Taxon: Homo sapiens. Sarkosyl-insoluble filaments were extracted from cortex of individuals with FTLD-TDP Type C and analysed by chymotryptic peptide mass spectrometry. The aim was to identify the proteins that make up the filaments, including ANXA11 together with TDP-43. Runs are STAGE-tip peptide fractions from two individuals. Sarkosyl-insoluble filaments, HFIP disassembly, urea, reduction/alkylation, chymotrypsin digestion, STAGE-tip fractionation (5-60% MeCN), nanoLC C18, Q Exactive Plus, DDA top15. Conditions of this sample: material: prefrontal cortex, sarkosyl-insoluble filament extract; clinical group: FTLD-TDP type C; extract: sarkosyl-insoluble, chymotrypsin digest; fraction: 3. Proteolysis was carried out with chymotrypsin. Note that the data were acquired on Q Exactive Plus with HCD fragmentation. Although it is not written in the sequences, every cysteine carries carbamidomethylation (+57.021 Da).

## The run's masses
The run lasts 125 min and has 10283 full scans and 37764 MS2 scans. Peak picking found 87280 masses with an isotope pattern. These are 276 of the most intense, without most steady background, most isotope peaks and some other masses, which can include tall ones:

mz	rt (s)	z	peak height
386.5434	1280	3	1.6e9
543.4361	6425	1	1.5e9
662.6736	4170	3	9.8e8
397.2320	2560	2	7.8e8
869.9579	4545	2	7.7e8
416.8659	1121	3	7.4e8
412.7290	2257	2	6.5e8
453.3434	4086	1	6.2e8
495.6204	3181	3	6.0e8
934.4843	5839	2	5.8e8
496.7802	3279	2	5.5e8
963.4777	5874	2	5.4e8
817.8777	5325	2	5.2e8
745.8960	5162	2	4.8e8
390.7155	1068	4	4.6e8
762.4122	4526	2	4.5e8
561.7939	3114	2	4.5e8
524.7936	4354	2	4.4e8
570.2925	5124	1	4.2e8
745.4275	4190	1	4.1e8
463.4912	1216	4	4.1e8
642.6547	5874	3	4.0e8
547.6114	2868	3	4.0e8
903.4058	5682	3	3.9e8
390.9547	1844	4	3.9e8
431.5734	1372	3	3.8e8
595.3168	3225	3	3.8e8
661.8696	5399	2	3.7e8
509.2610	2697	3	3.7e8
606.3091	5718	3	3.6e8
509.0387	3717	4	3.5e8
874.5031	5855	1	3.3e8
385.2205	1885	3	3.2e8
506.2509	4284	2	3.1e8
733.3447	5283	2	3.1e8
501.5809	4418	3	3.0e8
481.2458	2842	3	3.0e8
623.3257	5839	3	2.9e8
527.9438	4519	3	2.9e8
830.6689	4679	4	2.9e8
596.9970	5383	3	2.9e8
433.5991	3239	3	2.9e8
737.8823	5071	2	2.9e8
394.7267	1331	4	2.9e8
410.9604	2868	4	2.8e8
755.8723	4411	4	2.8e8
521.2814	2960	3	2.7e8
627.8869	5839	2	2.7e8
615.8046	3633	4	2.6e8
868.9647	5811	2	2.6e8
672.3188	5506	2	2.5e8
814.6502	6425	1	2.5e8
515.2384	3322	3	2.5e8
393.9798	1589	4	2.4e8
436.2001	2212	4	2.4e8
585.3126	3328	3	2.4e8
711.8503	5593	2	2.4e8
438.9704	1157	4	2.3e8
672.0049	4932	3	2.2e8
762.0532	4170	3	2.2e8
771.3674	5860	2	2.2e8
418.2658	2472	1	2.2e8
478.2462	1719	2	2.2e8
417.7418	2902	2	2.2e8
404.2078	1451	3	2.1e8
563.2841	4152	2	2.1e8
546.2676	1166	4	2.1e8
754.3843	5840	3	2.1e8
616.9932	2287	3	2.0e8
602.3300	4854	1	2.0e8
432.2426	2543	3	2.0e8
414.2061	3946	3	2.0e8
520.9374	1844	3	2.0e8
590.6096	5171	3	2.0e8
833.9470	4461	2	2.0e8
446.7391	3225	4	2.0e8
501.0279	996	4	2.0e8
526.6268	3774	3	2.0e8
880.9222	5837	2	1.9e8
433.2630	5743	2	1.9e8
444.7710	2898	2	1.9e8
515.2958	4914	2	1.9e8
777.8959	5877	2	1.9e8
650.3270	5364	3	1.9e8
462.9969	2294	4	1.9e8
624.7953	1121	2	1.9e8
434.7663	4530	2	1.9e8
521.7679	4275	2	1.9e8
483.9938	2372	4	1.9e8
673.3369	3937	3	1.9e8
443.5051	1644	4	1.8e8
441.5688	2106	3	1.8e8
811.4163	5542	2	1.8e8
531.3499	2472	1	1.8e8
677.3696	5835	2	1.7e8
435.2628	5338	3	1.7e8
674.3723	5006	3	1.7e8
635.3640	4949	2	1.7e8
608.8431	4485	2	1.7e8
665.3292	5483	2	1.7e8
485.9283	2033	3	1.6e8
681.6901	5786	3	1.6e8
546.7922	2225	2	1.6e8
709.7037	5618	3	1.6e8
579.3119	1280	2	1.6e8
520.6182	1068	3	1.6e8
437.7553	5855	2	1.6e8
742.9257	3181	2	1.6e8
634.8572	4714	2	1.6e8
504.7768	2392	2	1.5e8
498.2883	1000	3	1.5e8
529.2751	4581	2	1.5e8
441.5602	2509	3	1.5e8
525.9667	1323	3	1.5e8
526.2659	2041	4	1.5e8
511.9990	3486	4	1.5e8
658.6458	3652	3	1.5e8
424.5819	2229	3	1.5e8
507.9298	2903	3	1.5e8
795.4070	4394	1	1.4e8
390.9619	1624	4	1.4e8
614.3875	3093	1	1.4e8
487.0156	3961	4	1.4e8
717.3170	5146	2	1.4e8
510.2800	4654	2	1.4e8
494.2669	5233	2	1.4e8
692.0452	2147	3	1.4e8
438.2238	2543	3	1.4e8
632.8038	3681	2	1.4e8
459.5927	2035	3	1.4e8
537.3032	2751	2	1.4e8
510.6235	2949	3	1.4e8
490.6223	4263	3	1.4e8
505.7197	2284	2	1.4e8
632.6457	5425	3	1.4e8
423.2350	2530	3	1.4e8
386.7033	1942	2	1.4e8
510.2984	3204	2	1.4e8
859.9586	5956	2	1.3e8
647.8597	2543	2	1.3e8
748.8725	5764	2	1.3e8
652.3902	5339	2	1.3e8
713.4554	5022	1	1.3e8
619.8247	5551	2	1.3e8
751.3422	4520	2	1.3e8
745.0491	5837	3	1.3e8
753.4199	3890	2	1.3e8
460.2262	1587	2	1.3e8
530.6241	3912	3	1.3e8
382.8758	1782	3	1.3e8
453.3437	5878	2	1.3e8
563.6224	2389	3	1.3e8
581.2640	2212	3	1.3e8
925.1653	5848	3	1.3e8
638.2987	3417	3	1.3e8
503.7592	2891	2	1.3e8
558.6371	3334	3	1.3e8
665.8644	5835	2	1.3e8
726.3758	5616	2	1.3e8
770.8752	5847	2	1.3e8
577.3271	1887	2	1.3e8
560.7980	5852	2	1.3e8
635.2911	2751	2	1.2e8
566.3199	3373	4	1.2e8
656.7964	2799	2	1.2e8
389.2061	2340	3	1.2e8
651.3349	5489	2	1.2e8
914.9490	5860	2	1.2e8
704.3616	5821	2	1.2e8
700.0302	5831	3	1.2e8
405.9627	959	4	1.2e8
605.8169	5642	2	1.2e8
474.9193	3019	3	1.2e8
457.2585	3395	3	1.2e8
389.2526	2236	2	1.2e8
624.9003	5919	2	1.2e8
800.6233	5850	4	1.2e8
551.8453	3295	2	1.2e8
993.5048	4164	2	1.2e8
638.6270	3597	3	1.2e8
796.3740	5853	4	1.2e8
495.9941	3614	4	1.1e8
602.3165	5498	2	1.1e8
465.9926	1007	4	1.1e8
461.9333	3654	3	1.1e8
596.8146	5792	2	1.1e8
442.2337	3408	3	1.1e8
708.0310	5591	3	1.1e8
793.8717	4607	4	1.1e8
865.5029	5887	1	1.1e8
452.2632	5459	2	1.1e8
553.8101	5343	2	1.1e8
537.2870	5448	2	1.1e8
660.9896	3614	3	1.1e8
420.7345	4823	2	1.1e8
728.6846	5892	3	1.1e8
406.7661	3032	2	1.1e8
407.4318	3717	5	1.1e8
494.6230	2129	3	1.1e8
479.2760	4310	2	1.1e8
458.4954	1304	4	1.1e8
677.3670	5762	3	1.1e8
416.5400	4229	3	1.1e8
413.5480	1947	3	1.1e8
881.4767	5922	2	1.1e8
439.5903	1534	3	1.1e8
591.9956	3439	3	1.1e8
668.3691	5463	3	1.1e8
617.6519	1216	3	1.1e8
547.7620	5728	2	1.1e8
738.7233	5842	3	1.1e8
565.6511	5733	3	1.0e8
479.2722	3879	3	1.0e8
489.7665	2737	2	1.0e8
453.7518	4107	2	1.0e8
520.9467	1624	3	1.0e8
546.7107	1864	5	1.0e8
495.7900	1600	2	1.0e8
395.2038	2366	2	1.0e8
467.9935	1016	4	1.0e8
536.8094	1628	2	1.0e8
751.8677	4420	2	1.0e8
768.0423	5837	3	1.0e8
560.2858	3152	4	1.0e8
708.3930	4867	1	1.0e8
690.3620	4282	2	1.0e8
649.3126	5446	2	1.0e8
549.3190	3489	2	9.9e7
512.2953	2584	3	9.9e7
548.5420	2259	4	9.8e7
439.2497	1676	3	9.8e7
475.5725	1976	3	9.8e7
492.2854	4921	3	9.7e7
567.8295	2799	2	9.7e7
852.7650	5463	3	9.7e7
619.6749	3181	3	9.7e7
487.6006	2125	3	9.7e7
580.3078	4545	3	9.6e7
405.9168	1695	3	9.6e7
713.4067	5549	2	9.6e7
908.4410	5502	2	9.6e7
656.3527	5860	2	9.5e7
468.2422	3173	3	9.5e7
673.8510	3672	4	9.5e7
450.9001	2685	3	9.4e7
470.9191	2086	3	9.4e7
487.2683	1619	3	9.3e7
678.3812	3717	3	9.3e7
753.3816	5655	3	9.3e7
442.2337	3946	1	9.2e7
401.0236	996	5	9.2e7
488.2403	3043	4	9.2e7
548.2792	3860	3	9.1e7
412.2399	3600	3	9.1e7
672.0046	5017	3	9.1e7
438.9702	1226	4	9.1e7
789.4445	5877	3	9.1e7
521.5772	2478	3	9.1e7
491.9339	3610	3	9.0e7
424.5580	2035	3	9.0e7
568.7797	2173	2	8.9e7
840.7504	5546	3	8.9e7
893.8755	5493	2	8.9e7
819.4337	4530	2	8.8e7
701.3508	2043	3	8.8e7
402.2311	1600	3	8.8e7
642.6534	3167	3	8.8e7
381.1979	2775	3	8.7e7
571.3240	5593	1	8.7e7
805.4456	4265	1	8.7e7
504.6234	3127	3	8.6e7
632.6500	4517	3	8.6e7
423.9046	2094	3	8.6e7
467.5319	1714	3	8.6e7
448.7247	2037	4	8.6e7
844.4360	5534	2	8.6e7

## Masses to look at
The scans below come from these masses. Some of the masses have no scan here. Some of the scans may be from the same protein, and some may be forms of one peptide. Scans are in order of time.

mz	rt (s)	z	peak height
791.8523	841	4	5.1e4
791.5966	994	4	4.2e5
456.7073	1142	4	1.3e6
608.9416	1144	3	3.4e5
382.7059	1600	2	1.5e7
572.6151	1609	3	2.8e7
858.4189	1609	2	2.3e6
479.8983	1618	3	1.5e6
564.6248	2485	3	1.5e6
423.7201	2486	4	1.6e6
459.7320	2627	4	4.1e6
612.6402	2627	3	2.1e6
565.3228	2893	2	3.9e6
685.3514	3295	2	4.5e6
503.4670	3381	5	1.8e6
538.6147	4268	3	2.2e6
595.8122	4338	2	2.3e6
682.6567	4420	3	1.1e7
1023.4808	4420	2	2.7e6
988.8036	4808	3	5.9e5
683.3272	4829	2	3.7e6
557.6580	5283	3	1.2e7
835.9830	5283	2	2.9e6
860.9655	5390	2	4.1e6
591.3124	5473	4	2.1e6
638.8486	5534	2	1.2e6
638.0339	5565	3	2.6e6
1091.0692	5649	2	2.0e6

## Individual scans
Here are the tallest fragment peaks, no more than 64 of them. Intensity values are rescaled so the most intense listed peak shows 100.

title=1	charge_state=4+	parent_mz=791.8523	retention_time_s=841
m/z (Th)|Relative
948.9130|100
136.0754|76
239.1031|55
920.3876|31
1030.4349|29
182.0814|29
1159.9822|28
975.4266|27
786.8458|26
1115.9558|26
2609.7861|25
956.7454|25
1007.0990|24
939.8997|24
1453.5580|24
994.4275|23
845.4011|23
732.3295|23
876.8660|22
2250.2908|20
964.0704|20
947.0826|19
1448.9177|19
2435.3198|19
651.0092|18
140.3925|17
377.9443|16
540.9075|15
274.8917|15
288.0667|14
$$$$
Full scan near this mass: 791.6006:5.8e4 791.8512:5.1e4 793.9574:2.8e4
Fragment annotation: 182.0814 = y1, 239.1031 = y2, 876.8660 = y21^2+, 920.3876 = y22^2+, 948.9130 = y23^2+, 1030.4349 = y24^2+, 1115.9558 = y27^2+, 732.3295 = b10, 845.4011 = b11, 975.4266 = b37^3+, 994.4275 = b38^3+, 939.8997 = y23-H2O^2+, 786.8458 = precursor-H2O^4+, 136.0754 = imm Y
Peptide call: GSGGGSKGGSISGGGYGSGGGKHSSGGGSRGGSSSGGGY at M+2 (60%)
From: Keratin, type II cytoskeletal 2 epidermal (KRT2, P35908) (or a close relative), a common contaminant, if the peptide is right

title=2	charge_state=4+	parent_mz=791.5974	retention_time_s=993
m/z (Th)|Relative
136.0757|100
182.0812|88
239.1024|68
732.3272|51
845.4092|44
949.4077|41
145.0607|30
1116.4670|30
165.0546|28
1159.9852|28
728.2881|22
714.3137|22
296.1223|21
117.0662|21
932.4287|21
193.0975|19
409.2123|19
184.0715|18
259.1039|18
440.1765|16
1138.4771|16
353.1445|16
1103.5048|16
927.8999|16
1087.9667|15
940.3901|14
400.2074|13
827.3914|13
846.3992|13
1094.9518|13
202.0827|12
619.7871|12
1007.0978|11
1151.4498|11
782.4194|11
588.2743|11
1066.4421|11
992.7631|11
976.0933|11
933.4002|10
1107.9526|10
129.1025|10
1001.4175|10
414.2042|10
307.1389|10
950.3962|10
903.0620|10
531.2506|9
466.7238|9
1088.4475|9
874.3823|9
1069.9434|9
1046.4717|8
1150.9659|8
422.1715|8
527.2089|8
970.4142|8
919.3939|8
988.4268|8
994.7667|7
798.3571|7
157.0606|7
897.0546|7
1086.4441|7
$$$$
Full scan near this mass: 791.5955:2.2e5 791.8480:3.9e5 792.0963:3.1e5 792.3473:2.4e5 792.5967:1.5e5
Fragment annotation: 182.0812 = y1, 239.1024 = y2, 296.1223 = y3, 353.1445 = y4, 440.1765 = y5, 527.2089 = y6, 728.2881 = y9, 1086.4441 = y13, 949.4077 = y23^2+, 1087.9667 = y26^2+, 1116.4670 = y27^2+, 1159.9852 = y28^2+, 1007.0978 = y37^3+, 145.0607 = b2, 202.0827 = b3, 259.1039 = b4, 531.2506 = b7, 588.2743 = b8, 732.3272 = b10, 845.4092 = b11, 466.7238 = b12^2+, 1103.5048 = b15, 994.7667 = b38^3+, 422.1715 = y5-H2O, 940.3901 = y23-H2O^2+, 1107.9526 = y27-NH3^2+, 1150.9659 = y28-H2O^2+, 184.0715 = b3-H2O, 714.3137 = b10-H2O, 827.3914 = b11-H2O, 414.2042 = b11-H2O^2+, 846.3992 = b22-H2O^2+, 117.0662 = a2, 136.0757 = imm Y
Peptide call: GSGGGSKGGSISGGGYGSGGGKHSSGGGSR(cit)GGSSSGGGY (90%)
From: Keratin, type II cytoskeletal 2 epidermal (KRT2, P35908) (or a close relative), a common contaminant

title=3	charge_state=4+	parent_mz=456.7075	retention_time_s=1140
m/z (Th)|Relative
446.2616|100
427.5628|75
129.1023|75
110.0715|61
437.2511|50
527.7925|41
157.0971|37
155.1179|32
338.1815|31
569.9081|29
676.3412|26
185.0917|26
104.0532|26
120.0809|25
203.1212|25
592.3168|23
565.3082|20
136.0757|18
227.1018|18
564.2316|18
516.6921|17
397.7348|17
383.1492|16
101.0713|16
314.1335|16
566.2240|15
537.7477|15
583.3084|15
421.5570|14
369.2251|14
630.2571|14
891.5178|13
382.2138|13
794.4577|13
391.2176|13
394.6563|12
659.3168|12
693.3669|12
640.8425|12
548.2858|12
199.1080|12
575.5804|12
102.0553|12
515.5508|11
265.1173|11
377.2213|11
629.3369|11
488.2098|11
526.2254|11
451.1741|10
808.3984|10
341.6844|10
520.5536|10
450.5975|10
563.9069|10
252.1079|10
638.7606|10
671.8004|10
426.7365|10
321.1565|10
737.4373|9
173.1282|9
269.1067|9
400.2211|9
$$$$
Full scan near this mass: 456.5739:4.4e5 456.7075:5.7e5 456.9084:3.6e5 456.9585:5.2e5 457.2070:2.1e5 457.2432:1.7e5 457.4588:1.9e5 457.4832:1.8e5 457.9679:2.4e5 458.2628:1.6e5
Fragment annotation: 338.1815 = y2, 437.2511 = y3, 565.3082 = y4, 693.3669 = y5, 808.3984 = y6, 537.7477 = y8^2+, 671.8004 = y10^2+, 575.5804 = y13^3+, 566.2240 = b9^2+, 630.2571 = b10^2+, 321.1565 = y2-NH3, 548.2858 = y4-NH3, 676.3412 = y5-NH3, 203.1212 = a2, 383.1492 = int(MNH), 101.0713 = imm Q, 102.0553 = imm E, 104.0532 = imm M, 110.0715 = imm H, 136.0757 = imm Y
Peptide call: VMNHMHHEDQQVRY (99%)
From: V-type proton ATPase subunit H (ATP6V1H, Q9UI12)

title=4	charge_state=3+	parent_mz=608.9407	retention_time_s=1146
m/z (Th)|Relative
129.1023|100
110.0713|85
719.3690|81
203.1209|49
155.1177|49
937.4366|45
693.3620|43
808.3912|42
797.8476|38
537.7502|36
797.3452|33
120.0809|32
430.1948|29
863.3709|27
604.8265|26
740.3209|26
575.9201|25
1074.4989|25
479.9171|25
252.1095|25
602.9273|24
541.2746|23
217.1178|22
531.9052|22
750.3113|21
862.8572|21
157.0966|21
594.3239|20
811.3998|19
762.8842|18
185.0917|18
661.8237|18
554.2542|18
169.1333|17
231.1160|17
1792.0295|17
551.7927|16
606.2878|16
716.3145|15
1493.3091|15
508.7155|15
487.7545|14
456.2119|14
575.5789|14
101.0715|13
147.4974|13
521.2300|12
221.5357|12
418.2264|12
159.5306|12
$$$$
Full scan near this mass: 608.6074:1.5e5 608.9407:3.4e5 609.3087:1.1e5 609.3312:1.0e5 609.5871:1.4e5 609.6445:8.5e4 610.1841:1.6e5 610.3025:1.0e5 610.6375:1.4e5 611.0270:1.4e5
Fragment annotation: 693.3620 = y5, 808.3912 = y6, 937.4366 = y7, 1074.4989 = y8, 537.7502 = y8^2+, 606.2878 = y9^2+, 740.3209 = y11^2+, 797.3452 = y12^2+, 531.9052 = y12^3+, 862.8572 = y13^2+, 575.5789 = y13^3+, 231.1160 = b2, 750.3113 = b6, 508.7155 = b8^2+, 203.1209 = a2, 602.9273 = precursor-NH3^3+, 101.0715 = imm Q, 110.0713 = imm H, 797.8476 = y12^2+ M+1
Peptide call: VMNHMHHEDQQVRY at M+1 (99%)
From: V-type proton ATPase subunit H (ATP6V1H, Q9UI12)

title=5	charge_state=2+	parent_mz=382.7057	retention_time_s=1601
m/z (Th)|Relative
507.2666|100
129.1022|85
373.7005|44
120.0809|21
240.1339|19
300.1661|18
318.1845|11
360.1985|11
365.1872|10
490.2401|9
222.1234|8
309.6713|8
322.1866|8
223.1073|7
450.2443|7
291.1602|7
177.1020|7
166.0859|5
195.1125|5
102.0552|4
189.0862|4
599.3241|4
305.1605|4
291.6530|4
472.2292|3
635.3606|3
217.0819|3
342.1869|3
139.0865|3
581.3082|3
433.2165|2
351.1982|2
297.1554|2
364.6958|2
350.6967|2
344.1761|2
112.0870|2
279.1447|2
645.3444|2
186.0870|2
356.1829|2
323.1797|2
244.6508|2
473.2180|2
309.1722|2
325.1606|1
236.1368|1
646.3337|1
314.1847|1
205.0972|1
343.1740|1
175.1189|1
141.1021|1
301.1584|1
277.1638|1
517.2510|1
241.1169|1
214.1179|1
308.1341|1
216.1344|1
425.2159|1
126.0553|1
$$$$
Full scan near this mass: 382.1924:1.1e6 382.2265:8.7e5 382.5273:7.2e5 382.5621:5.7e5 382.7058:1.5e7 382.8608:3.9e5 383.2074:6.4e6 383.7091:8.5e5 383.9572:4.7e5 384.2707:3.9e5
Fragment annotation: 166.0859 = y1, 223.1073 = y2, 450.2443 = y4, 507.2666 = y5, 599.3241 = b6, 300.1661 = b6^2+, 205.0972 = y2-H2O, 433.2165 = y4-NH3, 490.2401 = y5-NH3, 240.1339 = b2-H2O, 241.1169 = b2-NH3, 297.1554 = b3-H2O, 581.3082 = b6-H2O, 291.1602 = b6-H2O^2+, 291.6530 = b6-NH3^2+, 373.7005 = precursor-H2O^2+, 342.1869 = int(GARG), 102.0552 = imm E, 112.0870 = imm R-NH3, 120.0809 = imm F
Peptide call: KEGARGF (70%); or KEGRAGF (5%)

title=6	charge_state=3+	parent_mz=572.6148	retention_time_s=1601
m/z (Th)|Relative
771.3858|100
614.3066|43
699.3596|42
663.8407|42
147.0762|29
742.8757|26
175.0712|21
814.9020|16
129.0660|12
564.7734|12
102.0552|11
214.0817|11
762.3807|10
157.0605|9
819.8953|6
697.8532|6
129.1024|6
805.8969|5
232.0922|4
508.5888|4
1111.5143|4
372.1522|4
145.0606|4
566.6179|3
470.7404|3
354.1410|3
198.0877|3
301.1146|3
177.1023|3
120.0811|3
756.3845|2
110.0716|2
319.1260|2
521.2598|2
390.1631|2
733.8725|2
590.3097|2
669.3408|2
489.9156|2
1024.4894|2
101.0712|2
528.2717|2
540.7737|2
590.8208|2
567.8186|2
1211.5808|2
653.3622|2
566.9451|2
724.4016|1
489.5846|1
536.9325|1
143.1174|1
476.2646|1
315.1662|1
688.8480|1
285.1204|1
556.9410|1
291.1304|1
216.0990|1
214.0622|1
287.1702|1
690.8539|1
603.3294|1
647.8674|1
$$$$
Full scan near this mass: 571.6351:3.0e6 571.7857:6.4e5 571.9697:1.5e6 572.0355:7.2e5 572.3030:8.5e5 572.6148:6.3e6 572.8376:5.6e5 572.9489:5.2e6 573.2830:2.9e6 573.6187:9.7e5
Fragment annotation: 521.2598 = y10^2+, 564.7734 = y11^2+, 614.3066 = y12^2+, 663.8407 = y13^2+, 699.3596 = y14^2+, 742.8757 = y15^2+, 771.3858 = y16^2+, 814.9020 = y17^2+, 175.0712 = b2, 232.0922 = b3, 319.1260 = b4, 390.1631 = b5, 688.8480 = b15^2+, 1024.4894 = y10-NH3, 1111.5143 = y11-NH3, 733.8725 = y15-H2O^2+, 762.3807 = y16-H2O^2+, 805.8969 = y17-H2O^2+, 157.0605 = b2-H2O, 214.0817 = b3-H2O, 301.1146 = b4-H2O, 372.1522 = b5-H2O, 147.0762 = a2, 291.1304 = a4, 566.9451 = precursor-NH3^3+, 145.0606 = int(SG), 198.0877 = int(GSA-H2O), 216.0990 = int(GSA), 315.1662 = int(GSAV), 120.0811 = imm F
Peptide call: SSGSAVVSGGSRRSTSSF (99%)
From: Keratin, type II cytoskeletal 2 epidermal (KRT2, P35908) (or a close relative), a common contaminant

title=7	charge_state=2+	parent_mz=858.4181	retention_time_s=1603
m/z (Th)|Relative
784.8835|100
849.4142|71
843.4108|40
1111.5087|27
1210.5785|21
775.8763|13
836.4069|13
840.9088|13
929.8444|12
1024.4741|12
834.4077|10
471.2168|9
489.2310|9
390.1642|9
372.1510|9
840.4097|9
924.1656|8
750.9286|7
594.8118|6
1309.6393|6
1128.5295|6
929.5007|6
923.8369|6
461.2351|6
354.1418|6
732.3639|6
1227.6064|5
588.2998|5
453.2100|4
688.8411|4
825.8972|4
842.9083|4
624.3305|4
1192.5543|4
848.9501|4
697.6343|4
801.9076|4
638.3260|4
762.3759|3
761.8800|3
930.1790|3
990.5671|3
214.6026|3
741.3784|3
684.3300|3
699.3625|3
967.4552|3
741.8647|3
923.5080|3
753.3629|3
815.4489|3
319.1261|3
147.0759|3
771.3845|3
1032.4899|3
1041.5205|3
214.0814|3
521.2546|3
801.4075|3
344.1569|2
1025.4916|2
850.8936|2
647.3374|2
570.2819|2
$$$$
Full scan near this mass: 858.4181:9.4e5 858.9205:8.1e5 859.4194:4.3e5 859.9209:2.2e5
The same neutral mass as scan 6, at another charge and at about the same time. Shared peaks include that scan's b4, b5, b15^2+, y10^2+, y14^2+ and y16^2+.
Fragment annotation: 684.3300 = y6, 1041.5205 = y10, 521.2546 = y10^2+, 1128.5295 = y11, 1227.6064 = y12, 699.3625 = y14^2+, 771.3845 = y16^2+, 319.1261 = b4, 390.1642 = b5, 489.2310 = b6, 588.2998 = b7, 732.3639 = b9, 1032.4899 = b12, 594.8118 = b13^2+, 638.3260 = b14^2+, 688.8411 = b15^2+, 775.8763 = b17^2+, 967.4552 = y9-NH3, 1024.4741 = y10-NH3, 1111.5087 = y11-NH3, 1210.5785 = y12-NH3, 1309.6393 = y13-NH3, 762.3759 = y16-H2O^2+, 214.0814 = b3-H2O, 372.1510 = b5-H2O, 471.2168 = b6-H2O, 570.2819 = b7-H2O, 147.0759 = a2, 461.2351 = a6, 849.4142 = precursor-H2O^2+
Peptide call: SSGSAVVSGGSRRSTSSF (99%)
From: Keratin, type II cytoskeletal 2 epidermal (KRT2, P35908) (or a close relative), a common contaminant

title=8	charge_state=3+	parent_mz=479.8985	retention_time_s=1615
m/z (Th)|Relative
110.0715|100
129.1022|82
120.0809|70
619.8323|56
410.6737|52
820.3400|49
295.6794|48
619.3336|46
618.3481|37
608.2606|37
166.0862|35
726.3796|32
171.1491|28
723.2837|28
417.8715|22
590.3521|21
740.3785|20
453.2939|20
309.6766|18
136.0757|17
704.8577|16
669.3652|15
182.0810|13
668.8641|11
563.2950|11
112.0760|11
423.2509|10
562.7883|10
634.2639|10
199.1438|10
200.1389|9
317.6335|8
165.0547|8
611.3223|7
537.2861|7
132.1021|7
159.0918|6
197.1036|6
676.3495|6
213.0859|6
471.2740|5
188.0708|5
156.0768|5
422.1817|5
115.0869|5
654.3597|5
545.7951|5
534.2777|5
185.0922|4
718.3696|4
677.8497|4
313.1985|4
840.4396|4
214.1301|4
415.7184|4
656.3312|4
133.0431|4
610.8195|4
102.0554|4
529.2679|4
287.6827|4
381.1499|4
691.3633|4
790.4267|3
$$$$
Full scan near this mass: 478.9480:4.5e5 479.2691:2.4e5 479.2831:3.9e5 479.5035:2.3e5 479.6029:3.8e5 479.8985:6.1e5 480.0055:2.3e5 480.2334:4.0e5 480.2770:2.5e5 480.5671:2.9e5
Fragment annotation: 608.2606 = y4, 723.2837 = y5, 820.3400 = y6, 410.6737 = y6^2+, 214.1301 = b2, 313.1985 = b3, 618.3481 = b6, 309.6766 = b6^2+, 415.7184 = b8^2+, 537.2861 = b10^2+, 197.1036 = b2-NH3, 590.3521 = a6, 110.0715 = imm H, 133.0431 = imm C(cam), 159.0918 = imm W
Peptide call: GRVPAHPDSRCW (99%)
From: Probable cytosolic iron-sulfur protein assembly protein CIAO1 (CIAO1, O76071)

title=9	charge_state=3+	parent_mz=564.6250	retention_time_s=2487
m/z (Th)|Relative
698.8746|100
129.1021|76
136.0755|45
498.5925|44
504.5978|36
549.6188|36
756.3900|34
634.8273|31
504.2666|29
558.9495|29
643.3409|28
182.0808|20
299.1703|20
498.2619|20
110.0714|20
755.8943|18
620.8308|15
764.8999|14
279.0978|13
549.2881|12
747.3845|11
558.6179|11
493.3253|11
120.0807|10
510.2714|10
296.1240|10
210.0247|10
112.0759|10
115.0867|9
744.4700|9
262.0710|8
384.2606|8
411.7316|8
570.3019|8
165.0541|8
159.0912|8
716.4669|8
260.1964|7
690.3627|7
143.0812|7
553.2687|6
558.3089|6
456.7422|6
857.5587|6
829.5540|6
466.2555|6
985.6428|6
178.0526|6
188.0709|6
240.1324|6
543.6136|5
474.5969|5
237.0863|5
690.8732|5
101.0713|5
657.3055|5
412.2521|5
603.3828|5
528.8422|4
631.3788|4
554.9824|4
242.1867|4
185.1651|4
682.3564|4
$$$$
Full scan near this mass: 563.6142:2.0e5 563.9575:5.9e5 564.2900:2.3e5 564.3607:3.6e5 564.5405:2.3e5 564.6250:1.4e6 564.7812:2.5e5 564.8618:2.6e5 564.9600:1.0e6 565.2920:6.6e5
Fragment annotation: 182.0808 = y1, 296.1240 = y2, 657.3055 = b5, 456.7422 = b7^2+, 570.3019 = b9^2+, 634.8273 = b10^2+, 698.8746 = b11^2+, 755.8943 = b12^2+, 279.0978 = y2-NH3, 690.3627 = b11-NH3^2+, 747.3845 = b12-NH3^2+, 558.6179 = precursor-H2O^3+, 558.9495 = precursor-NH3^3+, 136.0755 = imm Y, 159.0912 = imm W
Peptide call: WRENAVRLNEKNY (98%)
From: V-type proton ATPase subunit H (ATP6V1H, Q9UI12)

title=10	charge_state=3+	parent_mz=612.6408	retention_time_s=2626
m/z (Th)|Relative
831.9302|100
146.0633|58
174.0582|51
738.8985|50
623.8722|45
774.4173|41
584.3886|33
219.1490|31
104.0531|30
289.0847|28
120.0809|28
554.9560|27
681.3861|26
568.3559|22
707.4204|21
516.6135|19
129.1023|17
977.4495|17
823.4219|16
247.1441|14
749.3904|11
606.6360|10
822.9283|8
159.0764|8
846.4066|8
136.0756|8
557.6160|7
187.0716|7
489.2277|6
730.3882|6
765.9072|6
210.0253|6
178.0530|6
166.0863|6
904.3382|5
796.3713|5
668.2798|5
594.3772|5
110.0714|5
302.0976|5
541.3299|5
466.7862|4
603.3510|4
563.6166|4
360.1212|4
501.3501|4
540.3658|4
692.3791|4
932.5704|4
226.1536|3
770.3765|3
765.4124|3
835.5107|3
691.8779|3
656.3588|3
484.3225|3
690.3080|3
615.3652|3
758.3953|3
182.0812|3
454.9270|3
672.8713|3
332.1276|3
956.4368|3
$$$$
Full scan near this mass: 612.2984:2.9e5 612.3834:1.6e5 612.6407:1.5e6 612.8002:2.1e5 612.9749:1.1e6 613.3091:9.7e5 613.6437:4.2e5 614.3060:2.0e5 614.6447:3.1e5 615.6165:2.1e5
Fragment annotation: 166.0863 = y1, 707.4204 = y6, 835.5107 = y7, 932.5704 = y8, 466.7862 = y8^2+, 623.8722 = y11^2+, 681.3861 = y12^2+, 738.8985 = y13^2+, 774.4173 = y14^2+, 516.6135 = y14^3+, 831.9302 = y15^2+, 554.9560 = y15^3+, 174.0582 = b1, 289.0847 = b2, 360.1212 = b3, 904.3382 = b8, 672.8713 = y12-NH3^2+, 730.3882 = y13-NH3^2+, 765.4124 = y14-H2O^2+, 765.9072 = y14-NH3^2+, 822.9283 = y15-H2O^2+, 823.4219 = y15-NH3^2+, 146.0633 = a1, 332.1276 = a3, 606.6360 = precursor-H2O^3+, 159.0764 = int(DA-CO), 187.0716 = int(DA), 226.1536 = int(PK), 302.0976 = int(DAD), 104.0531 = imm M, 120.0809 = imm F
Peptide call: (ac)-MDADDSRAPKGSLRKF (99%)
From: ATP-dependent 6-phosphofructokinase, platelet type (PFKP, Q01813)

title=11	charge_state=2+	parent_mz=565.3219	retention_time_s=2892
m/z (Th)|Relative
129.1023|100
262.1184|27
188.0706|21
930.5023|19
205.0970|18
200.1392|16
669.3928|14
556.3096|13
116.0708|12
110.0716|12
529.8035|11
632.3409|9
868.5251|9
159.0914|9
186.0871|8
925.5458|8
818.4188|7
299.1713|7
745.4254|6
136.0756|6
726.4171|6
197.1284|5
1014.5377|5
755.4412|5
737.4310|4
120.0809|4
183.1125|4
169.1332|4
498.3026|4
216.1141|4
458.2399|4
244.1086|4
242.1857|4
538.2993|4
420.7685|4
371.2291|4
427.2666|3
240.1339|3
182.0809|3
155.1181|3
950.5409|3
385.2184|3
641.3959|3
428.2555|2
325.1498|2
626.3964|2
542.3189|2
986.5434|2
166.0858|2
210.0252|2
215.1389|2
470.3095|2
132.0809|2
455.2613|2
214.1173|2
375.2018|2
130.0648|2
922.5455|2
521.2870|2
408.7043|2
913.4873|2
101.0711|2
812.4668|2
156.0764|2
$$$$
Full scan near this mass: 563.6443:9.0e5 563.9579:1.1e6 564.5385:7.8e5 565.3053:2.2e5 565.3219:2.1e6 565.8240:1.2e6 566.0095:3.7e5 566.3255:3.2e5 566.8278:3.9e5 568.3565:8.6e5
Fragment annotation: 205.0970 = y1, 262.1184 = y2, 375.2018 = y3, 632.3409 = y5, 745.4254 = y6, 930.5023 = y8, 529.8035 = y9^2+, 200.1392 = b2, 385.2184 = b4, 498.3026 = b5, 626.3964 = b6, 755.4412 = b7, 868.5251 = b8, 925.5458 = b9, 244.1086 = y2-H2O, 521.2870 = y9-NH3^2+, 183.1125 = b2-NH3, 240.1339 = b3-NH3, 737.4310 = b7-H2O, 470.3095 = a5, 299.1713 = int(GQI), 371.2291 = int(IKE), 427.2666 = int(KGQI), 101.0711 = imm Q, 159.0914 = imm W
Peptide call: AKGQIKEIGW (99%)
From: ATP-dependent 6-phosphofructokinase, platelet type (PFKP, Q01813)

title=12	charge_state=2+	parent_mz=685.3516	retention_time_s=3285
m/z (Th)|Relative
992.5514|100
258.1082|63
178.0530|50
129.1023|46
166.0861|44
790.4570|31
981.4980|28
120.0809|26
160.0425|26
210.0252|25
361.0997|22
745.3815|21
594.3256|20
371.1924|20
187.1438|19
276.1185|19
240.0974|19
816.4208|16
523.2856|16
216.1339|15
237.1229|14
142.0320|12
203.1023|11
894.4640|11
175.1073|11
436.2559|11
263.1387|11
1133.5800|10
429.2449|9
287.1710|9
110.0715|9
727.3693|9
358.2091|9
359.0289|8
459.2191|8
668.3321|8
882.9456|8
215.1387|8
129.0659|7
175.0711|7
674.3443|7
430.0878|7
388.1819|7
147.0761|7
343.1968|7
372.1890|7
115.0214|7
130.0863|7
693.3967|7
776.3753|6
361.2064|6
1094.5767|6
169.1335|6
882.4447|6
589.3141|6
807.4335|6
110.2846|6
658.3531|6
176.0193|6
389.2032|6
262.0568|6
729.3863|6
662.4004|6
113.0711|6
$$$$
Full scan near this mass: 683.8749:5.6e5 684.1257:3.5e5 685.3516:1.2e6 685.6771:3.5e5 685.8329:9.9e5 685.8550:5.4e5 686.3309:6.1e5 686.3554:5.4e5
Fragment annotation: 166.0861 = y1, 237.1229 = y2, 436.2559 = y4, 523.2856 = y5, 594.3256 = y6, 693.3967 = y7, 807.4335 = y8, 894.4640 = y9, 981.4980 = y10, 1094.5767 = y11, 175.0711 = b2, 276.1185 = b3, 389.2032 = b4, 776.3753 = b8, 1133.5800 = b12, 589.3141 = y12-H2O^2+, 258.1082 = b3-H2O, 371.1924 = b4-H2O, 147.0761 = a2, 361.2064 = a4, 287.1710 = int(ASK), 358.2091 = int(ASKA), 372.1890 = int(SNVA), 388.1819 = int(SSNV), 120.0809 = imm F
Peptide call: SSTISSNVASKAAF (99%)
From: Keratin, type II cytoskeletal 2 epidermal (KRT2, P35908) (or a close relative), a common contaminant

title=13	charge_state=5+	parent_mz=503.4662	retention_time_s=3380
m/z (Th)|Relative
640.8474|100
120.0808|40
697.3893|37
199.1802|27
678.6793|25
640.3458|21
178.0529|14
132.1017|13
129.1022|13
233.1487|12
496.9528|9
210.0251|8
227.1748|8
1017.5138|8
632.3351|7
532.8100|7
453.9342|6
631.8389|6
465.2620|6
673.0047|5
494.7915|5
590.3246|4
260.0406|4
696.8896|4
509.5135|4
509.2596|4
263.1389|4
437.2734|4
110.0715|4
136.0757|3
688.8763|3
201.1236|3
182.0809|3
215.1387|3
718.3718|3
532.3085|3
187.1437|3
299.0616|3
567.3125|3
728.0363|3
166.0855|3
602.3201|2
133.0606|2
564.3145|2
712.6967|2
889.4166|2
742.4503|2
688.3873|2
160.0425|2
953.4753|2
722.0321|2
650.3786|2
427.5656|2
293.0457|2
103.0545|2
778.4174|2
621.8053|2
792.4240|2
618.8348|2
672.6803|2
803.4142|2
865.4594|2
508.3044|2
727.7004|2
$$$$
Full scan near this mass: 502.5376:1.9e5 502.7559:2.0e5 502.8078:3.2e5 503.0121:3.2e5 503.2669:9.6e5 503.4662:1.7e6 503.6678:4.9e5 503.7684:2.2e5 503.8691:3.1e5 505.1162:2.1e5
Fragment annotation: 132.1017 = y1, 233.1487 = y2, 129.1022 = b2^2+, 792.4240 = b6, 602.3201 = b15^3+, 1017.5138 = b17^2+, 678.6793 = b17^3+, 727.7004 = b18^3+, 215.1387 = y2-H2O, 120.0808 = imm F, 136.0757 = imm Y, 728.0363 = b18^3+ M+1
Peptide call: KKKYEDEINKRTAAENDFVTL at M+1 (90%)
From: Keratin, type II cytoskeletal 2 epidermal (KRT2, P35908) (or a close relative), a common contaminant

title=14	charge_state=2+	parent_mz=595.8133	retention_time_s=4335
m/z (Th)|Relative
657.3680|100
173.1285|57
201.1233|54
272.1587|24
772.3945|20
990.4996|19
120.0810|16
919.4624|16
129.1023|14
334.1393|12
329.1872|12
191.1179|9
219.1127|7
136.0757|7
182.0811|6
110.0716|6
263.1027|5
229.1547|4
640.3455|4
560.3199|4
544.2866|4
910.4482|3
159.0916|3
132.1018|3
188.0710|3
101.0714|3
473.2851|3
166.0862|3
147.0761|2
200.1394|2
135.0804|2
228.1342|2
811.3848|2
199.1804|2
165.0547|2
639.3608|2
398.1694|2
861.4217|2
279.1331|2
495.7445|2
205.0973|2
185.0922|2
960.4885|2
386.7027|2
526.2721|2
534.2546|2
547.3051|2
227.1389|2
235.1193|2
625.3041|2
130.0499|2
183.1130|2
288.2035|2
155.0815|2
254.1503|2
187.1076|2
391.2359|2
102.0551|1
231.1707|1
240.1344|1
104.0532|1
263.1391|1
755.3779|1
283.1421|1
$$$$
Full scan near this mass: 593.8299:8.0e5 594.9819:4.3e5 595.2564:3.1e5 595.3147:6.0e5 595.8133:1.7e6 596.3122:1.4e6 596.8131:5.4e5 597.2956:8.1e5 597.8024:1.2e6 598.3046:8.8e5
Fragment annotation: 132.1018 = y1, 288.2035 = y2, 473.2851 = y4, 560.3199 = y5, 657.3680 = y6, 329.1872 = y6^2+, 772.3945 = y7, 386.7027 = y7^2+, 919.4624 = y8, 990.4996 = y9, 201.1233 = b2, 272.1587 = b3, 534.2546 = b5, 639.3608 = y6-H2O, 640.3455 = y6-NH3, 183.1130 = b2-H2O, 254.1503 = b3-H2O, 173.1285 = a2, 185.0922 = int(PS), 191.1179 = int(AF-CO), 219.1127 = int(AF), 263.1027 = int(FD), 334.1393 = int(AFD), 526.2721 = int(PSGQR), 101.0714 = imm Q, 120.0810 = imm F
Peptide call: SLAFDPSGQRL (99%)
From: Probable cytosolic iron-sulfur protein assembly protein CIAO1 (CIAO1, O76071)

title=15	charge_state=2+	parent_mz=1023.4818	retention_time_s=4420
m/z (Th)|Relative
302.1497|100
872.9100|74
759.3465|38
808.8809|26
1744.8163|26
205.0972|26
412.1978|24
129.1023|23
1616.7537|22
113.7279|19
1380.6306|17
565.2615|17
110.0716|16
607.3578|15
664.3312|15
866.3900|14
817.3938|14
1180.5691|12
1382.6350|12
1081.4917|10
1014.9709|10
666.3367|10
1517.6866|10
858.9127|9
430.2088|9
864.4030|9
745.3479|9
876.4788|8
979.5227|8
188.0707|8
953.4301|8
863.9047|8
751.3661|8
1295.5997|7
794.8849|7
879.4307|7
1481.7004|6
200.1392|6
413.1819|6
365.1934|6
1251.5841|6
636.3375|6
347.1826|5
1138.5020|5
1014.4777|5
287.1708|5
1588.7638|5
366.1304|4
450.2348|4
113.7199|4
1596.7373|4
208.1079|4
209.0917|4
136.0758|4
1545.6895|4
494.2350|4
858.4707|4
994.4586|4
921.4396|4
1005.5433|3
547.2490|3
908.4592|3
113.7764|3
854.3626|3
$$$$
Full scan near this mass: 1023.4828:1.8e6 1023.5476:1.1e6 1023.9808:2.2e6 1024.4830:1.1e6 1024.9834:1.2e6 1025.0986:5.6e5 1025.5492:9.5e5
Fragment annotation: 205.0972 = y1, 302.1497 = y2, 430.2088 = y3, 666.3367 = y5, 908.4592 = y7, 1180.5691 = y10, 1295.5997 = y11, 1382.6350 = y12, 1481.7004 = y13, 1596.7373 = y14, 200.1392 = b2, 287.1708 = b3, 450.2348 = b4, 565.2615 = b5, 664.3312 = b6, 751.3661 = b7, 866.3900 = b8, 953.4301 = b9, 1138.5020 = b11, 1251.5841 = b12, 1380.6306 = b13, 1517.6866 = b14, 759.3465 = b14^2+, 1616.7537 = b15, 808.8809 = b15^2+, 1744.8163 = b16, 872.9100 = b16^2+, 921.4396 = b17^2+, 412.1978 = y3-H2O, 413.1819 = y3-NH3, 547.2490 = b5-H2O, 863.9047 = b16-H2O^2+, 864.4030 = b16-NH3^2+, 636.3375 = a6, 1588.7638 = a15, 1014.4777 = precursor-H2O^2+, 1014.9709 = precursor-NH3^2+, 365.1934 = int(HVQ), 366.1304 = int(SYD), 494.2350 = int(EHVQ), 110.0716 = imm H, 136.0758 = imm Y
Peptide call: KASYDVSDSGQLEHVQPW (99%)
From: ATP-dependent 6-phosphofructokinase, platelet type (PFKP, Q01813)

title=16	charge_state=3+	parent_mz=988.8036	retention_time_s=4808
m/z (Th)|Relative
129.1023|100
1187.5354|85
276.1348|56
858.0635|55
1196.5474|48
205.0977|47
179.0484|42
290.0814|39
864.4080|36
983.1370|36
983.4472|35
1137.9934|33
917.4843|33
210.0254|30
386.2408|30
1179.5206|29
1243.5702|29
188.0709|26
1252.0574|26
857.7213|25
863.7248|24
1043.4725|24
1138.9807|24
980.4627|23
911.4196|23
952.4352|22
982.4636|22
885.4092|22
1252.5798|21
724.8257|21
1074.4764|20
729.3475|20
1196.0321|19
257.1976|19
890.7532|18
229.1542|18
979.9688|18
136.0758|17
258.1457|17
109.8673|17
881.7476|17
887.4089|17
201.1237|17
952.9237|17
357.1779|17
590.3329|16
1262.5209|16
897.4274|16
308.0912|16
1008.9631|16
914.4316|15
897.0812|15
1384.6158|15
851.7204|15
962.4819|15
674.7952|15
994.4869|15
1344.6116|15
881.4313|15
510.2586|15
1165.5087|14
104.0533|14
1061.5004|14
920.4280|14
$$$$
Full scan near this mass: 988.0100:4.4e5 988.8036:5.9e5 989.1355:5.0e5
Fragment annotation: 205.0977 = y1, 276.1348 = y2, 590.3329 = y5, 979.9688 = y17^2+, 257.1976 = b2, 129.1023 = b2^2+, 729.3475 = b6, 1137.9934 = b19^2+, 1187.5354 = b20^2+, 674.7952 = b11-NH3^2+, 724.8257 = b12-H2O^2+, 982.4636 = precursor-H2O^3+, 258.1457 = int(SVA), 386.2408 = int(KSVA), 980.4627 = y17^2+ M+1
Peptide call: KKNQDDFECVTTLEGHENEVKSVAW at M+1 (90%)
From: Probable cytosolic iron-sulfur protein assembly protein CIAO1 (CIAO1, O76071)

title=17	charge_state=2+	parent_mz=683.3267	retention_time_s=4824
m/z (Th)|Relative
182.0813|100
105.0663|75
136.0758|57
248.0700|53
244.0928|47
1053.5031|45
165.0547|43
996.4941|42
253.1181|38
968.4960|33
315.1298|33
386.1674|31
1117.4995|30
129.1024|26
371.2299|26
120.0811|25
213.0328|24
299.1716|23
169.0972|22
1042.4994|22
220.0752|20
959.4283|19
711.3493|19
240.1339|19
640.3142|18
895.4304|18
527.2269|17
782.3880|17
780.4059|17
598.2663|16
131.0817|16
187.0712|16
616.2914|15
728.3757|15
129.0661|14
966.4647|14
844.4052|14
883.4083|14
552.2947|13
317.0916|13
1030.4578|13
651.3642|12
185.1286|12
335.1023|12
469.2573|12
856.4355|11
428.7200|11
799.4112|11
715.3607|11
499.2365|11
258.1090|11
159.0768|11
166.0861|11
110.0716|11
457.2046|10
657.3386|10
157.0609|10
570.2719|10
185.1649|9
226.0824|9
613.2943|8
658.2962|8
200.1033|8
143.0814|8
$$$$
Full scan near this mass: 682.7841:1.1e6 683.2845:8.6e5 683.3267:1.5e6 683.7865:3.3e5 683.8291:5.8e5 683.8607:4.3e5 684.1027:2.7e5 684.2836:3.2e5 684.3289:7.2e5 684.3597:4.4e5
Fragment annotation: 182.0813 = y1, 253.1181 = y2, 185.1286 = b2, 299.1716 = b3, 657.3386 = b7, 728.3757 = b8, 799.4112 = b9, 856.4355 = b10, 1042.4994 = b12, 527.2269 = b6-NH3, 640.3142 = b7-NH3, 711.3493 = b8-NH3, 782.3880 = b9-NH3, 200.1033 = int(AAG), 244.0928 = int(GAD), 258.1090 = int(ADA), 315.1298 = int(AGAD), 136.0758 = imm Y
Peptide call: LANMGGLAAGADAAY (99%)
From: ATP-dependent 6-phosphofructokinase, platelet type (PFKP, Q01813)
Probable co-eluting peptide: SCSADEVM(ox)RFF, charge 2, m/z 682.78; its peaks: 166.0861 = y1, 248.0700 = b2, 335.1023 = b3, 469.2573 = y3, 616.2914 = y4, 715.3607 = y5, 844.4052 = y6, 959.4283 = y7, 1117.4995 = y9

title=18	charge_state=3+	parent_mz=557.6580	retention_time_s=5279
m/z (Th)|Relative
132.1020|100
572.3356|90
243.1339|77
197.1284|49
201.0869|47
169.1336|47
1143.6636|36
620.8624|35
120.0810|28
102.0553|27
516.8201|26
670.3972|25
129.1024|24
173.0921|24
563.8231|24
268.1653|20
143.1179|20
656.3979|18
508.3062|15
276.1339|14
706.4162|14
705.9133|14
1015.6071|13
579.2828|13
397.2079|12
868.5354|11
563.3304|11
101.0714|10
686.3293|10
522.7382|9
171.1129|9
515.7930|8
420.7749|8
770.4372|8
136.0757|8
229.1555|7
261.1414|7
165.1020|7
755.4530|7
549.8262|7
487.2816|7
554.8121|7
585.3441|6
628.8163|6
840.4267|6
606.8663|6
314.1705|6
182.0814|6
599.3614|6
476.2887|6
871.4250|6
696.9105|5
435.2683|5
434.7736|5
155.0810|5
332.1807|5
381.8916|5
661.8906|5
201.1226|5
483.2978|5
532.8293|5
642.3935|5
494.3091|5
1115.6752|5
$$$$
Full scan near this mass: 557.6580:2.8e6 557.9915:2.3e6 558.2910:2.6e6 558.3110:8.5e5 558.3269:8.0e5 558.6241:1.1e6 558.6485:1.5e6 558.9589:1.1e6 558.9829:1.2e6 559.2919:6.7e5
Fragment annotation: 132.1020 = y1, 261.1414 = y2, 332.1807 = y3, 171.1129 = b2, 755.4530 = b7, 868.5354 = b8, 434.7736 = b8^2+, 1015.6071 = b9, 508.3062 = b9^2+, 1143.6636 = b10, 572.3356 = b10^2+, 620.8624 = b11^2+, 670.3972 = b12^2+, 705.9133 = b13^2+, 770.4372 = b14^2+, 243.1339 = y2-H2O, 314.1705 = y3-H2O, 563.3304 = b10-H2O^2+, 563.8231 = b10-NH3^2+, 696.9105 = b13-H2O^2+, 143.1179 = a2, 1115.6752 = a10, 169.1336 = int(PV-CO), 173.0921 = int(AE-CO), 197.1284 = int(PV), 201.0869 = int(AE), 201.1226 = int(IS), 268.1653 = int(PVA), 276.1339 = int(FQ), 397.2079 = int(PVAE), 101.0714 = imm Q, 102.0553 = imm E, 120.0810 = imm F, 706.4162 = b13^2+ M+1
Peptide call: GISKRNVIFQPVAEL (99%)
From: ATP-dependent 6-phosphofructokinase, platelet type (PFKP, Q01813)

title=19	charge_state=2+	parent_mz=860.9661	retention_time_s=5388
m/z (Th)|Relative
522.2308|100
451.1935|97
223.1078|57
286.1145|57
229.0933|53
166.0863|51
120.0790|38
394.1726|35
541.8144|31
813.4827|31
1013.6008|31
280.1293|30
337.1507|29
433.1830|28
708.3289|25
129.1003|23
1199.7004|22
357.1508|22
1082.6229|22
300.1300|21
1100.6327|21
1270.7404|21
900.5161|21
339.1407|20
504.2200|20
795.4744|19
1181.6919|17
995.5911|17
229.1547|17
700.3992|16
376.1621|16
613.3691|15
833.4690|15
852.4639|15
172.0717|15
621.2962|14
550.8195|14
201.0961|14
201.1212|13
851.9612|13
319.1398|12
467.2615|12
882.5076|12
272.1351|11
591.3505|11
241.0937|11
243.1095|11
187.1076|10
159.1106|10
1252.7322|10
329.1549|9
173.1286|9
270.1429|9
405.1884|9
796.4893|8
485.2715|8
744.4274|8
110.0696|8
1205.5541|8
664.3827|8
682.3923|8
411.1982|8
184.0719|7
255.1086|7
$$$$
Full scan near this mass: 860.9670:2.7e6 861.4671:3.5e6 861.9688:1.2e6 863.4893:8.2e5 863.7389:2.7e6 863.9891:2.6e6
Fragment annotation: 166.0863 = y1, 223.1078 = y2, 280.1293 = y3, 337.1507 = y4, 394.1726 = y5, 451.1935 = y6, 522.2308 = y7, 621.2962 = y8, 708.3289 = y9, 485.2715 = b6, 613.3691 = b7, 700.3992 = b8, 813.4827 = b9, 900.5161 = b10, 1013.6008 = b11, 1100.6327 = b12, 550.8195 = b12^2+, 1199.7004 = b13, 1270.7404 = b14, 664.3827 = b15^2+, 319.1398 = y4-H2O, 467.2615 = b6-H2O, 682.3923 = b8-H2O, 795.4744 = b9-H2O, 882.5076 = b10-H2O, 995.5911 = b11-H2O, 1082.6229 = b12-H2O, 541.8144 = b12-H2O^2+, 1181.6919 = b13-H2O, 591.3505 = b13-H2O^2+, 1252.7322 = b14-H2O, 129.1003 = a2, 851.9612 = precursor-H2O^2+, 172.0717 = int(GGG), 187.1076 = int(SV), 229.0933 = int(GGGG), 243.1095 = int(AGGG), 120.0790 = imm F, 852.4639 = precursor-H2O^2+ M+1
Peptide call: VGLGGTKSISISVAGGGGGF (99%)
From: Keratin, type II cytoskeletal 2 epidermal (KRT2, P35908) (or a close relative), a common contaminant

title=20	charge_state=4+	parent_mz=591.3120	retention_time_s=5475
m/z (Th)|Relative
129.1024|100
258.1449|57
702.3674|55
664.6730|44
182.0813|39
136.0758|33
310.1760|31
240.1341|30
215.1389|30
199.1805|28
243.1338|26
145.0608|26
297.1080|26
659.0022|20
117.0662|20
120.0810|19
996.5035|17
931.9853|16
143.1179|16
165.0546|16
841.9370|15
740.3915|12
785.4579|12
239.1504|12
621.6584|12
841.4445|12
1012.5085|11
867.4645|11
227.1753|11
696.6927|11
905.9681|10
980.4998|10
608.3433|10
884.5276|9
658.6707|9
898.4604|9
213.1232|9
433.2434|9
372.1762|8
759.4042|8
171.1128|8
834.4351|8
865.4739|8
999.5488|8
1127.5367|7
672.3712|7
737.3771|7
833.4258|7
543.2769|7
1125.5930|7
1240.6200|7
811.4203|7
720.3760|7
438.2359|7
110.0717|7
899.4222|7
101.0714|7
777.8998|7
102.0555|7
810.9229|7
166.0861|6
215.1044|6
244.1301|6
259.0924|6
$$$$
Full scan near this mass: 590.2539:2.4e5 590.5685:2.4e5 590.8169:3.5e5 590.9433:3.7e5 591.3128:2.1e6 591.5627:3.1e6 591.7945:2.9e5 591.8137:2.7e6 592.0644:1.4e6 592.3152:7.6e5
Fragment annotation: 182.0813 = y1, 310.1760 = y2, 438.2359 = y3, 608.3433 = y5, 737.3771 = y6, 865.4739 = y7, 433.2434 = y7^2+, 980.4998 = y8, 810.9229 = y14^2+, 867.4645 = y15^2+, 931.9853 = y16^2+, 621.6584 = y16^3+, 996.5035 = y17^2+, 664.6730 = y17^3+, 702.3674 = y18^3+, 145.0608 = b2, 258.1449 = b3, 240.1341 = b3-H2O, 117.0662 = a2, 143.1179 = int(GL-CO), 171.1128 = int(GL), 199.1805 = int(LL-CO), 215.1389 = int(LE-CO), 227.1753 = int(LL), 243.1338 = int(LE), 244.1301 = int(DK), 259.0924 = int(EE), 372.1762 = int(LEE), 101.0714 = imm Q, 102.0555 = imm E, 136.0758 = imm Y, 811.4203 = y14^2+ M+1
Peptide call: SGLLEELARN(deam)GQIDKEAVQKY (90%)
From: ATP-dependent 6-phosphofructokinase, platelet type (PFKP, Q01813)

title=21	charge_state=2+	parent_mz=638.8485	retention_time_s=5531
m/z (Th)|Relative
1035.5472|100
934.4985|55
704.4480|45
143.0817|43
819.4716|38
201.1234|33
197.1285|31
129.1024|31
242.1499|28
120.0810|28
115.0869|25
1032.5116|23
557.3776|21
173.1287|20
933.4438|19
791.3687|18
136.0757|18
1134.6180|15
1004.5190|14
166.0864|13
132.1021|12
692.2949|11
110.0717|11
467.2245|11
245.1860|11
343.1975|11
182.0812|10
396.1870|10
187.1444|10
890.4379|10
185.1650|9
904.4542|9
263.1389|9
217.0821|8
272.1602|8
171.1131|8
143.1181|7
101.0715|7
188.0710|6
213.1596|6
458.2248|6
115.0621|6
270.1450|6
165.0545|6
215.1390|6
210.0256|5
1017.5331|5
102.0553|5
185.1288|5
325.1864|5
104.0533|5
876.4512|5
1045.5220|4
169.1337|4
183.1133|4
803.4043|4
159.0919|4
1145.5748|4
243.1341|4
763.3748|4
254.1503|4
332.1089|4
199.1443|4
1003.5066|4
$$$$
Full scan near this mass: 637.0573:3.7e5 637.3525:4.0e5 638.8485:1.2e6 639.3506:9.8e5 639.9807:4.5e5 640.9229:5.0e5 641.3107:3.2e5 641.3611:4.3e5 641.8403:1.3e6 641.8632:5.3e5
Fragment annotation: 132.1021 = y1, 245.1860 = y2, 557.3776 = y5, 704.4480 = y6, 819.4716 = y7, 934.4985 = y8, 1035.5472 = y9, 1134.6180 = y10, 143.0817 = b2, 242.1499 = b3, 343.1975 = b4, 458.2248 = b5, 933.4438 = b9, 467.2245 = b9^2+, 1032.5116 = b10, 1017.5331 = y9-H2O, 325.1864 = b4-H2O, 115.0869 = a2, 1004.5190 = a10, 143.1181 = int(AV-CO), 171.1131 = int(AV), 173.1287 = int(VT-CO), 183.1133 = int(VT-H2O), 185.1650 = int(VI-CO), 201.1234 = int(VT), 213.1596 = int(VI), 217.0821 = int(TD), 254.1503 = int(AVT-H2O), 272.1602 = int(AVT), 332.1089 = int(TDD), 120.0810 = imm F
Peptide call: AAVTDDFGRVIL (99%)
From: Rab3 GTPase-activating protein non-catalytic subunit (RAB3GAP2, Q9H2M9)

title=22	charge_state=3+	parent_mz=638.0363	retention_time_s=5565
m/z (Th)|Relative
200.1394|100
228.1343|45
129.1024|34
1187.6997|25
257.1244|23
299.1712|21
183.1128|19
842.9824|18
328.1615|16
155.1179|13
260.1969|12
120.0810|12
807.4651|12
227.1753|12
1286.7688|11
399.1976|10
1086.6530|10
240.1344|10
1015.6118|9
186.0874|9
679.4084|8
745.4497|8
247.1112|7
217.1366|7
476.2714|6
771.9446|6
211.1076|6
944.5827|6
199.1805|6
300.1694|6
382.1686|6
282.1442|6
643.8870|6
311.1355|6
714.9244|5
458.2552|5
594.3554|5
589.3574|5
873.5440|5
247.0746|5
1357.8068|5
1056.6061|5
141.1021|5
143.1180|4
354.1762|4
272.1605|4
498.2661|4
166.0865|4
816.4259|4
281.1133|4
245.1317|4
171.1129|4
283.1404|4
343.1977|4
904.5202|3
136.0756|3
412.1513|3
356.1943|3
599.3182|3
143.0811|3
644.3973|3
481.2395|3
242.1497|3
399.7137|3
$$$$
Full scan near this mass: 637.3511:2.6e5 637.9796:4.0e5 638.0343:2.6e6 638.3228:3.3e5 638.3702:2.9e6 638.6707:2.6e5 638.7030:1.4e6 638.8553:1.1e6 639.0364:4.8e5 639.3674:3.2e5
Fragment annotation: 260.1969 = y2, 476.2714 = y4, 589.3574 = y5, 745.4497 = y7, 873.5440 = y8, 944.5827 = y9, 1015.6118 = y10, 1086.6530 = y11, 1187.6997 = y12, 594.3554 = y12^2+, 1286.7688 = y13, 643.8870 = y13^2+, 1357.8068 = y14, 679.4084 = y14^2+, 714.9244 = y15^2+, 771.9446 = y16^2+, 807.4651 = y17^2+, 842.9824 = y18^2+, 228.1343 = b2, 299.1712 = b3, 211.1076 = b2-NH3, 282.1442 = b3-NH3, 200.1394 = a2, 143.0811 = int(AA), 143.1180 = int(AV-CO), 171.1129 = int(AV), 186.0874 = int(AN), 242.1497 = int(AAV), 257.1244 = int(AAN), 272.1605 = int(AVT), 328.1615 = int(AANA), 343.1977 = int(AAVT), 356.1943 = int(NAAV)
Peptide call: NLAANAAVTAAAKGVLSEKL (99%)
From: Receptor expression-enhancing protein 2 (REEP2, Q9BRK0)

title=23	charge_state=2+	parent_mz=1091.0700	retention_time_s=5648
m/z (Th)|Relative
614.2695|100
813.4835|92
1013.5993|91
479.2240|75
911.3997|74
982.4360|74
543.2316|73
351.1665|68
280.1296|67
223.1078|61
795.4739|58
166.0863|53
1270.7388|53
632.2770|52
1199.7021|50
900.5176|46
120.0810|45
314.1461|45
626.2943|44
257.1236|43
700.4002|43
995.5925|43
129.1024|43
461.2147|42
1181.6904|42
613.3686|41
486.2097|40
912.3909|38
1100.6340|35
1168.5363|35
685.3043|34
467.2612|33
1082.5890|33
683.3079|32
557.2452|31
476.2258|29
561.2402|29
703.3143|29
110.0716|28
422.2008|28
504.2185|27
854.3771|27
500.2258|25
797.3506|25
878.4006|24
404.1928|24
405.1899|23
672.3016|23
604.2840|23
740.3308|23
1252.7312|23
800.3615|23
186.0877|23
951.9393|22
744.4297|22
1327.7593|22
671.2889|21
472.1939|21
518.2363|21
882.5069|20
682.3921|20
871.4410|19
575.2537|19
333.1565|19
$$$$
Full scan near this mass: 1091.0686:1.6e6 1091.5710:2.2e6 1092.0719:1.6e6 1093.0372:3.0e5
Relative to scan 19, the neutral mass is about 460.21 Da heavier. Recurring here: that scan's b10, b11, b12, b13, b14, y1, y2 and y3. Moved by the same mass: scan 19's y4 to 797.3506 (y10 here), y5 to 854.3771 (y11 here), y6 to 911.3997 (y12 here), y7 to 982.4360 (y13 here), y9 to 1168.5363 (y15 here).
Fragment annotation: 166.0863 = y1, 223.1078 = y2, 280.1296 = y3, 351.1665 = y4, 422.2008 = y5, 479.2240 = y6, 626.2943 = y7, 683.3079 = y8, 740.3308 = y9, 797.3506 = y10, 854.3771 = y11, 911.3997 = y12, 982.4360 = y13, 1168.5363 = y15, 613.3686 = b7, 700.4002 = b8, 813.4835 = b9, 900.5176 = b10, 1013.5993 = b11, 1100.6340 = b12, 1199.7021 = b13, 1270.7388 = b14, 1327.7593 = b15, 333.1565 = y4-H2O, 467.2612 = b6-H2O, 682.3921 = b8-H2O, 795.4739 = b9-H2O, 882.5069 = b10-H2O, 995.5925 = b11-H2O, 1181.6904 = b13-H2O, 1252.7312 = b14-H2O, 129.1024 = a2, 186.0877 = int(AGG), 257.1236 = int(GAAG), 120.0810 = imm F
Peptide call: VGLGGTKSISISVAGGGGGFGAAGGF (98%)
From: Keratin, type II cytoskeletal 2 epidermal (KRT2, P35908) (or a close relative), a common contaminant

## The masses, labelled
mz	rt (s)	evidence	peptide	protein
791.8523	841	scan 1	GSGGGSKGGSISGGGYGSGGGKHSSGGGSRGGSSSGGGY at M+2 (uncertain)	KRT2 (or a close relative), a contaminant, if the peptide is right
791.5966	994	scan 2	GSGGGSKGGSISGGGYGSGGGKHSSGGGSR(cit)GGSSSGGGY	KRT2 (or a close relative), a contaminant
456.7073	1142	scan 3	VMNHMHHEDQQVRY	ATP6V1H
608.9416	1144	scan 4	VMNHMHHEDQQVRY at M+1	ATP6V1H
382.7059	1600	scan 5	KEGARGF (uncertain)	-
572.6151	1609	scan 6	SSGSAVVSGGSRRSTSSF	KRT2 (or a close relative), a contaminant
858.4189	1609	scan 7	SSGSAVVSGGSRRSTSSF	KRT2 (or a close relative), a contaminant
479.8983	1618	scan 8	GRVPAHPDSRCW	CIAO1
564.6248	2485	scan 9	WRENAVRLNEKNY	ATP6V1H
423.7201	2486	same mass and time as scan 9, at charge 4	WRENAVRLNEKNY	ATP6V1H
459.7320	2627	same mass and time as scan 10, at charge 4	(ac)-MDADDSRAPKGSLRKF	PFKP
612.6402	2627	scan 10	(ac)-MDADDSRAPKGSLRKF	PFKP
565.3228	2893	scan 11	AKGQIKEIGW	PFKP
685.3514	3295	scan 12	SSTISSNVASKAAF	KRT2 (or a close relative), a contaminant
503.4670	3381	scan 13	KKKYEDEINKRTAAENDFVTL at M+1	KRT2 (or a close relative), a contaminant
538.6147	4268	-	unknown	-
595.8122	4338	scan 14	SLAFDPSGQRL	CIAO1
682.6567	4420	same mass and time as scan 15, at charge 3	KASYDVSDSGQLEHVQPW	PFKP
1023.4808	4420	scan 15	KASYDVSDSGQLEHVQPW	PFKP
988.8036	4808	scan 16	KKNQDDFECVTTLEGHENEVKSVAW at M+1	CIAO1
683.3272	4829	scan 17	LANMGGLAAGADAAY	PFKP
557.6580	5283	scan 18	GISKRNVIFQPVAEL	PFKP
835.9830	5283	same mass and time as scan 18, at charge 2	GISKRNVIFQPVAEL	PFKP
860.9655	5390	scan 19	VGLGGTKSISISVAGGGGGF	KRT2 (or a close relative), a contaminant
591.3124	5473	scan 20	SGLLEELARN(deam)GQIDKEAVQKY	PFKP
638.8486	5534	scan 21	AAVTDDFGRVIL	RAB3GAP2
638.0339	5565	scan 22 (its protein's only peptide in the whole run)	NLAANAAVTAAAKGVLSEKL	REEP2 (rests on one peptide)
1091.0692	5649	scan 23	VGLGGTKSISISVAGGGGGFGAAGGF	KRT2 (or a close relative), a contaminant

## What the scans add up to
- Scans 2, 6, 7, 12, 13, 19 and 23: 6 peptides of Keratin, type II cytoskeletal 2 epidermal (KRT2, P35908), a common contaminant. These scans cover residues 23-40, 64-89, 265-285, 505-518 and 574-612 of its 639 residues. Scan 1 may belong here too.
- Scans 3, 4 and 9: 2 peptides of V-type proton ATPase subunit H (ATP6V1H, Q9UI12). These scans cover residues 376-388 and 437-450 of its 483 residues.
- Scans 8, 14 and 16: 3 peptides of Probable cytosolic iron-sulfur protein assembly protein CIAO1 (CIAO1, O76071). These scans cover residues 9-20, 89-113 and 199-209 of its 339 residues.
- Scans 10, 11, 15, 17, 18 and 20: 6 peptides of ATP-dependent 6-phosphofructokinase, platelet type (PFKP, Q01813). These scans cover residues 1-16, 142-162, 454-463, 590-604, 721-735 and 765-782 of its 784 residues.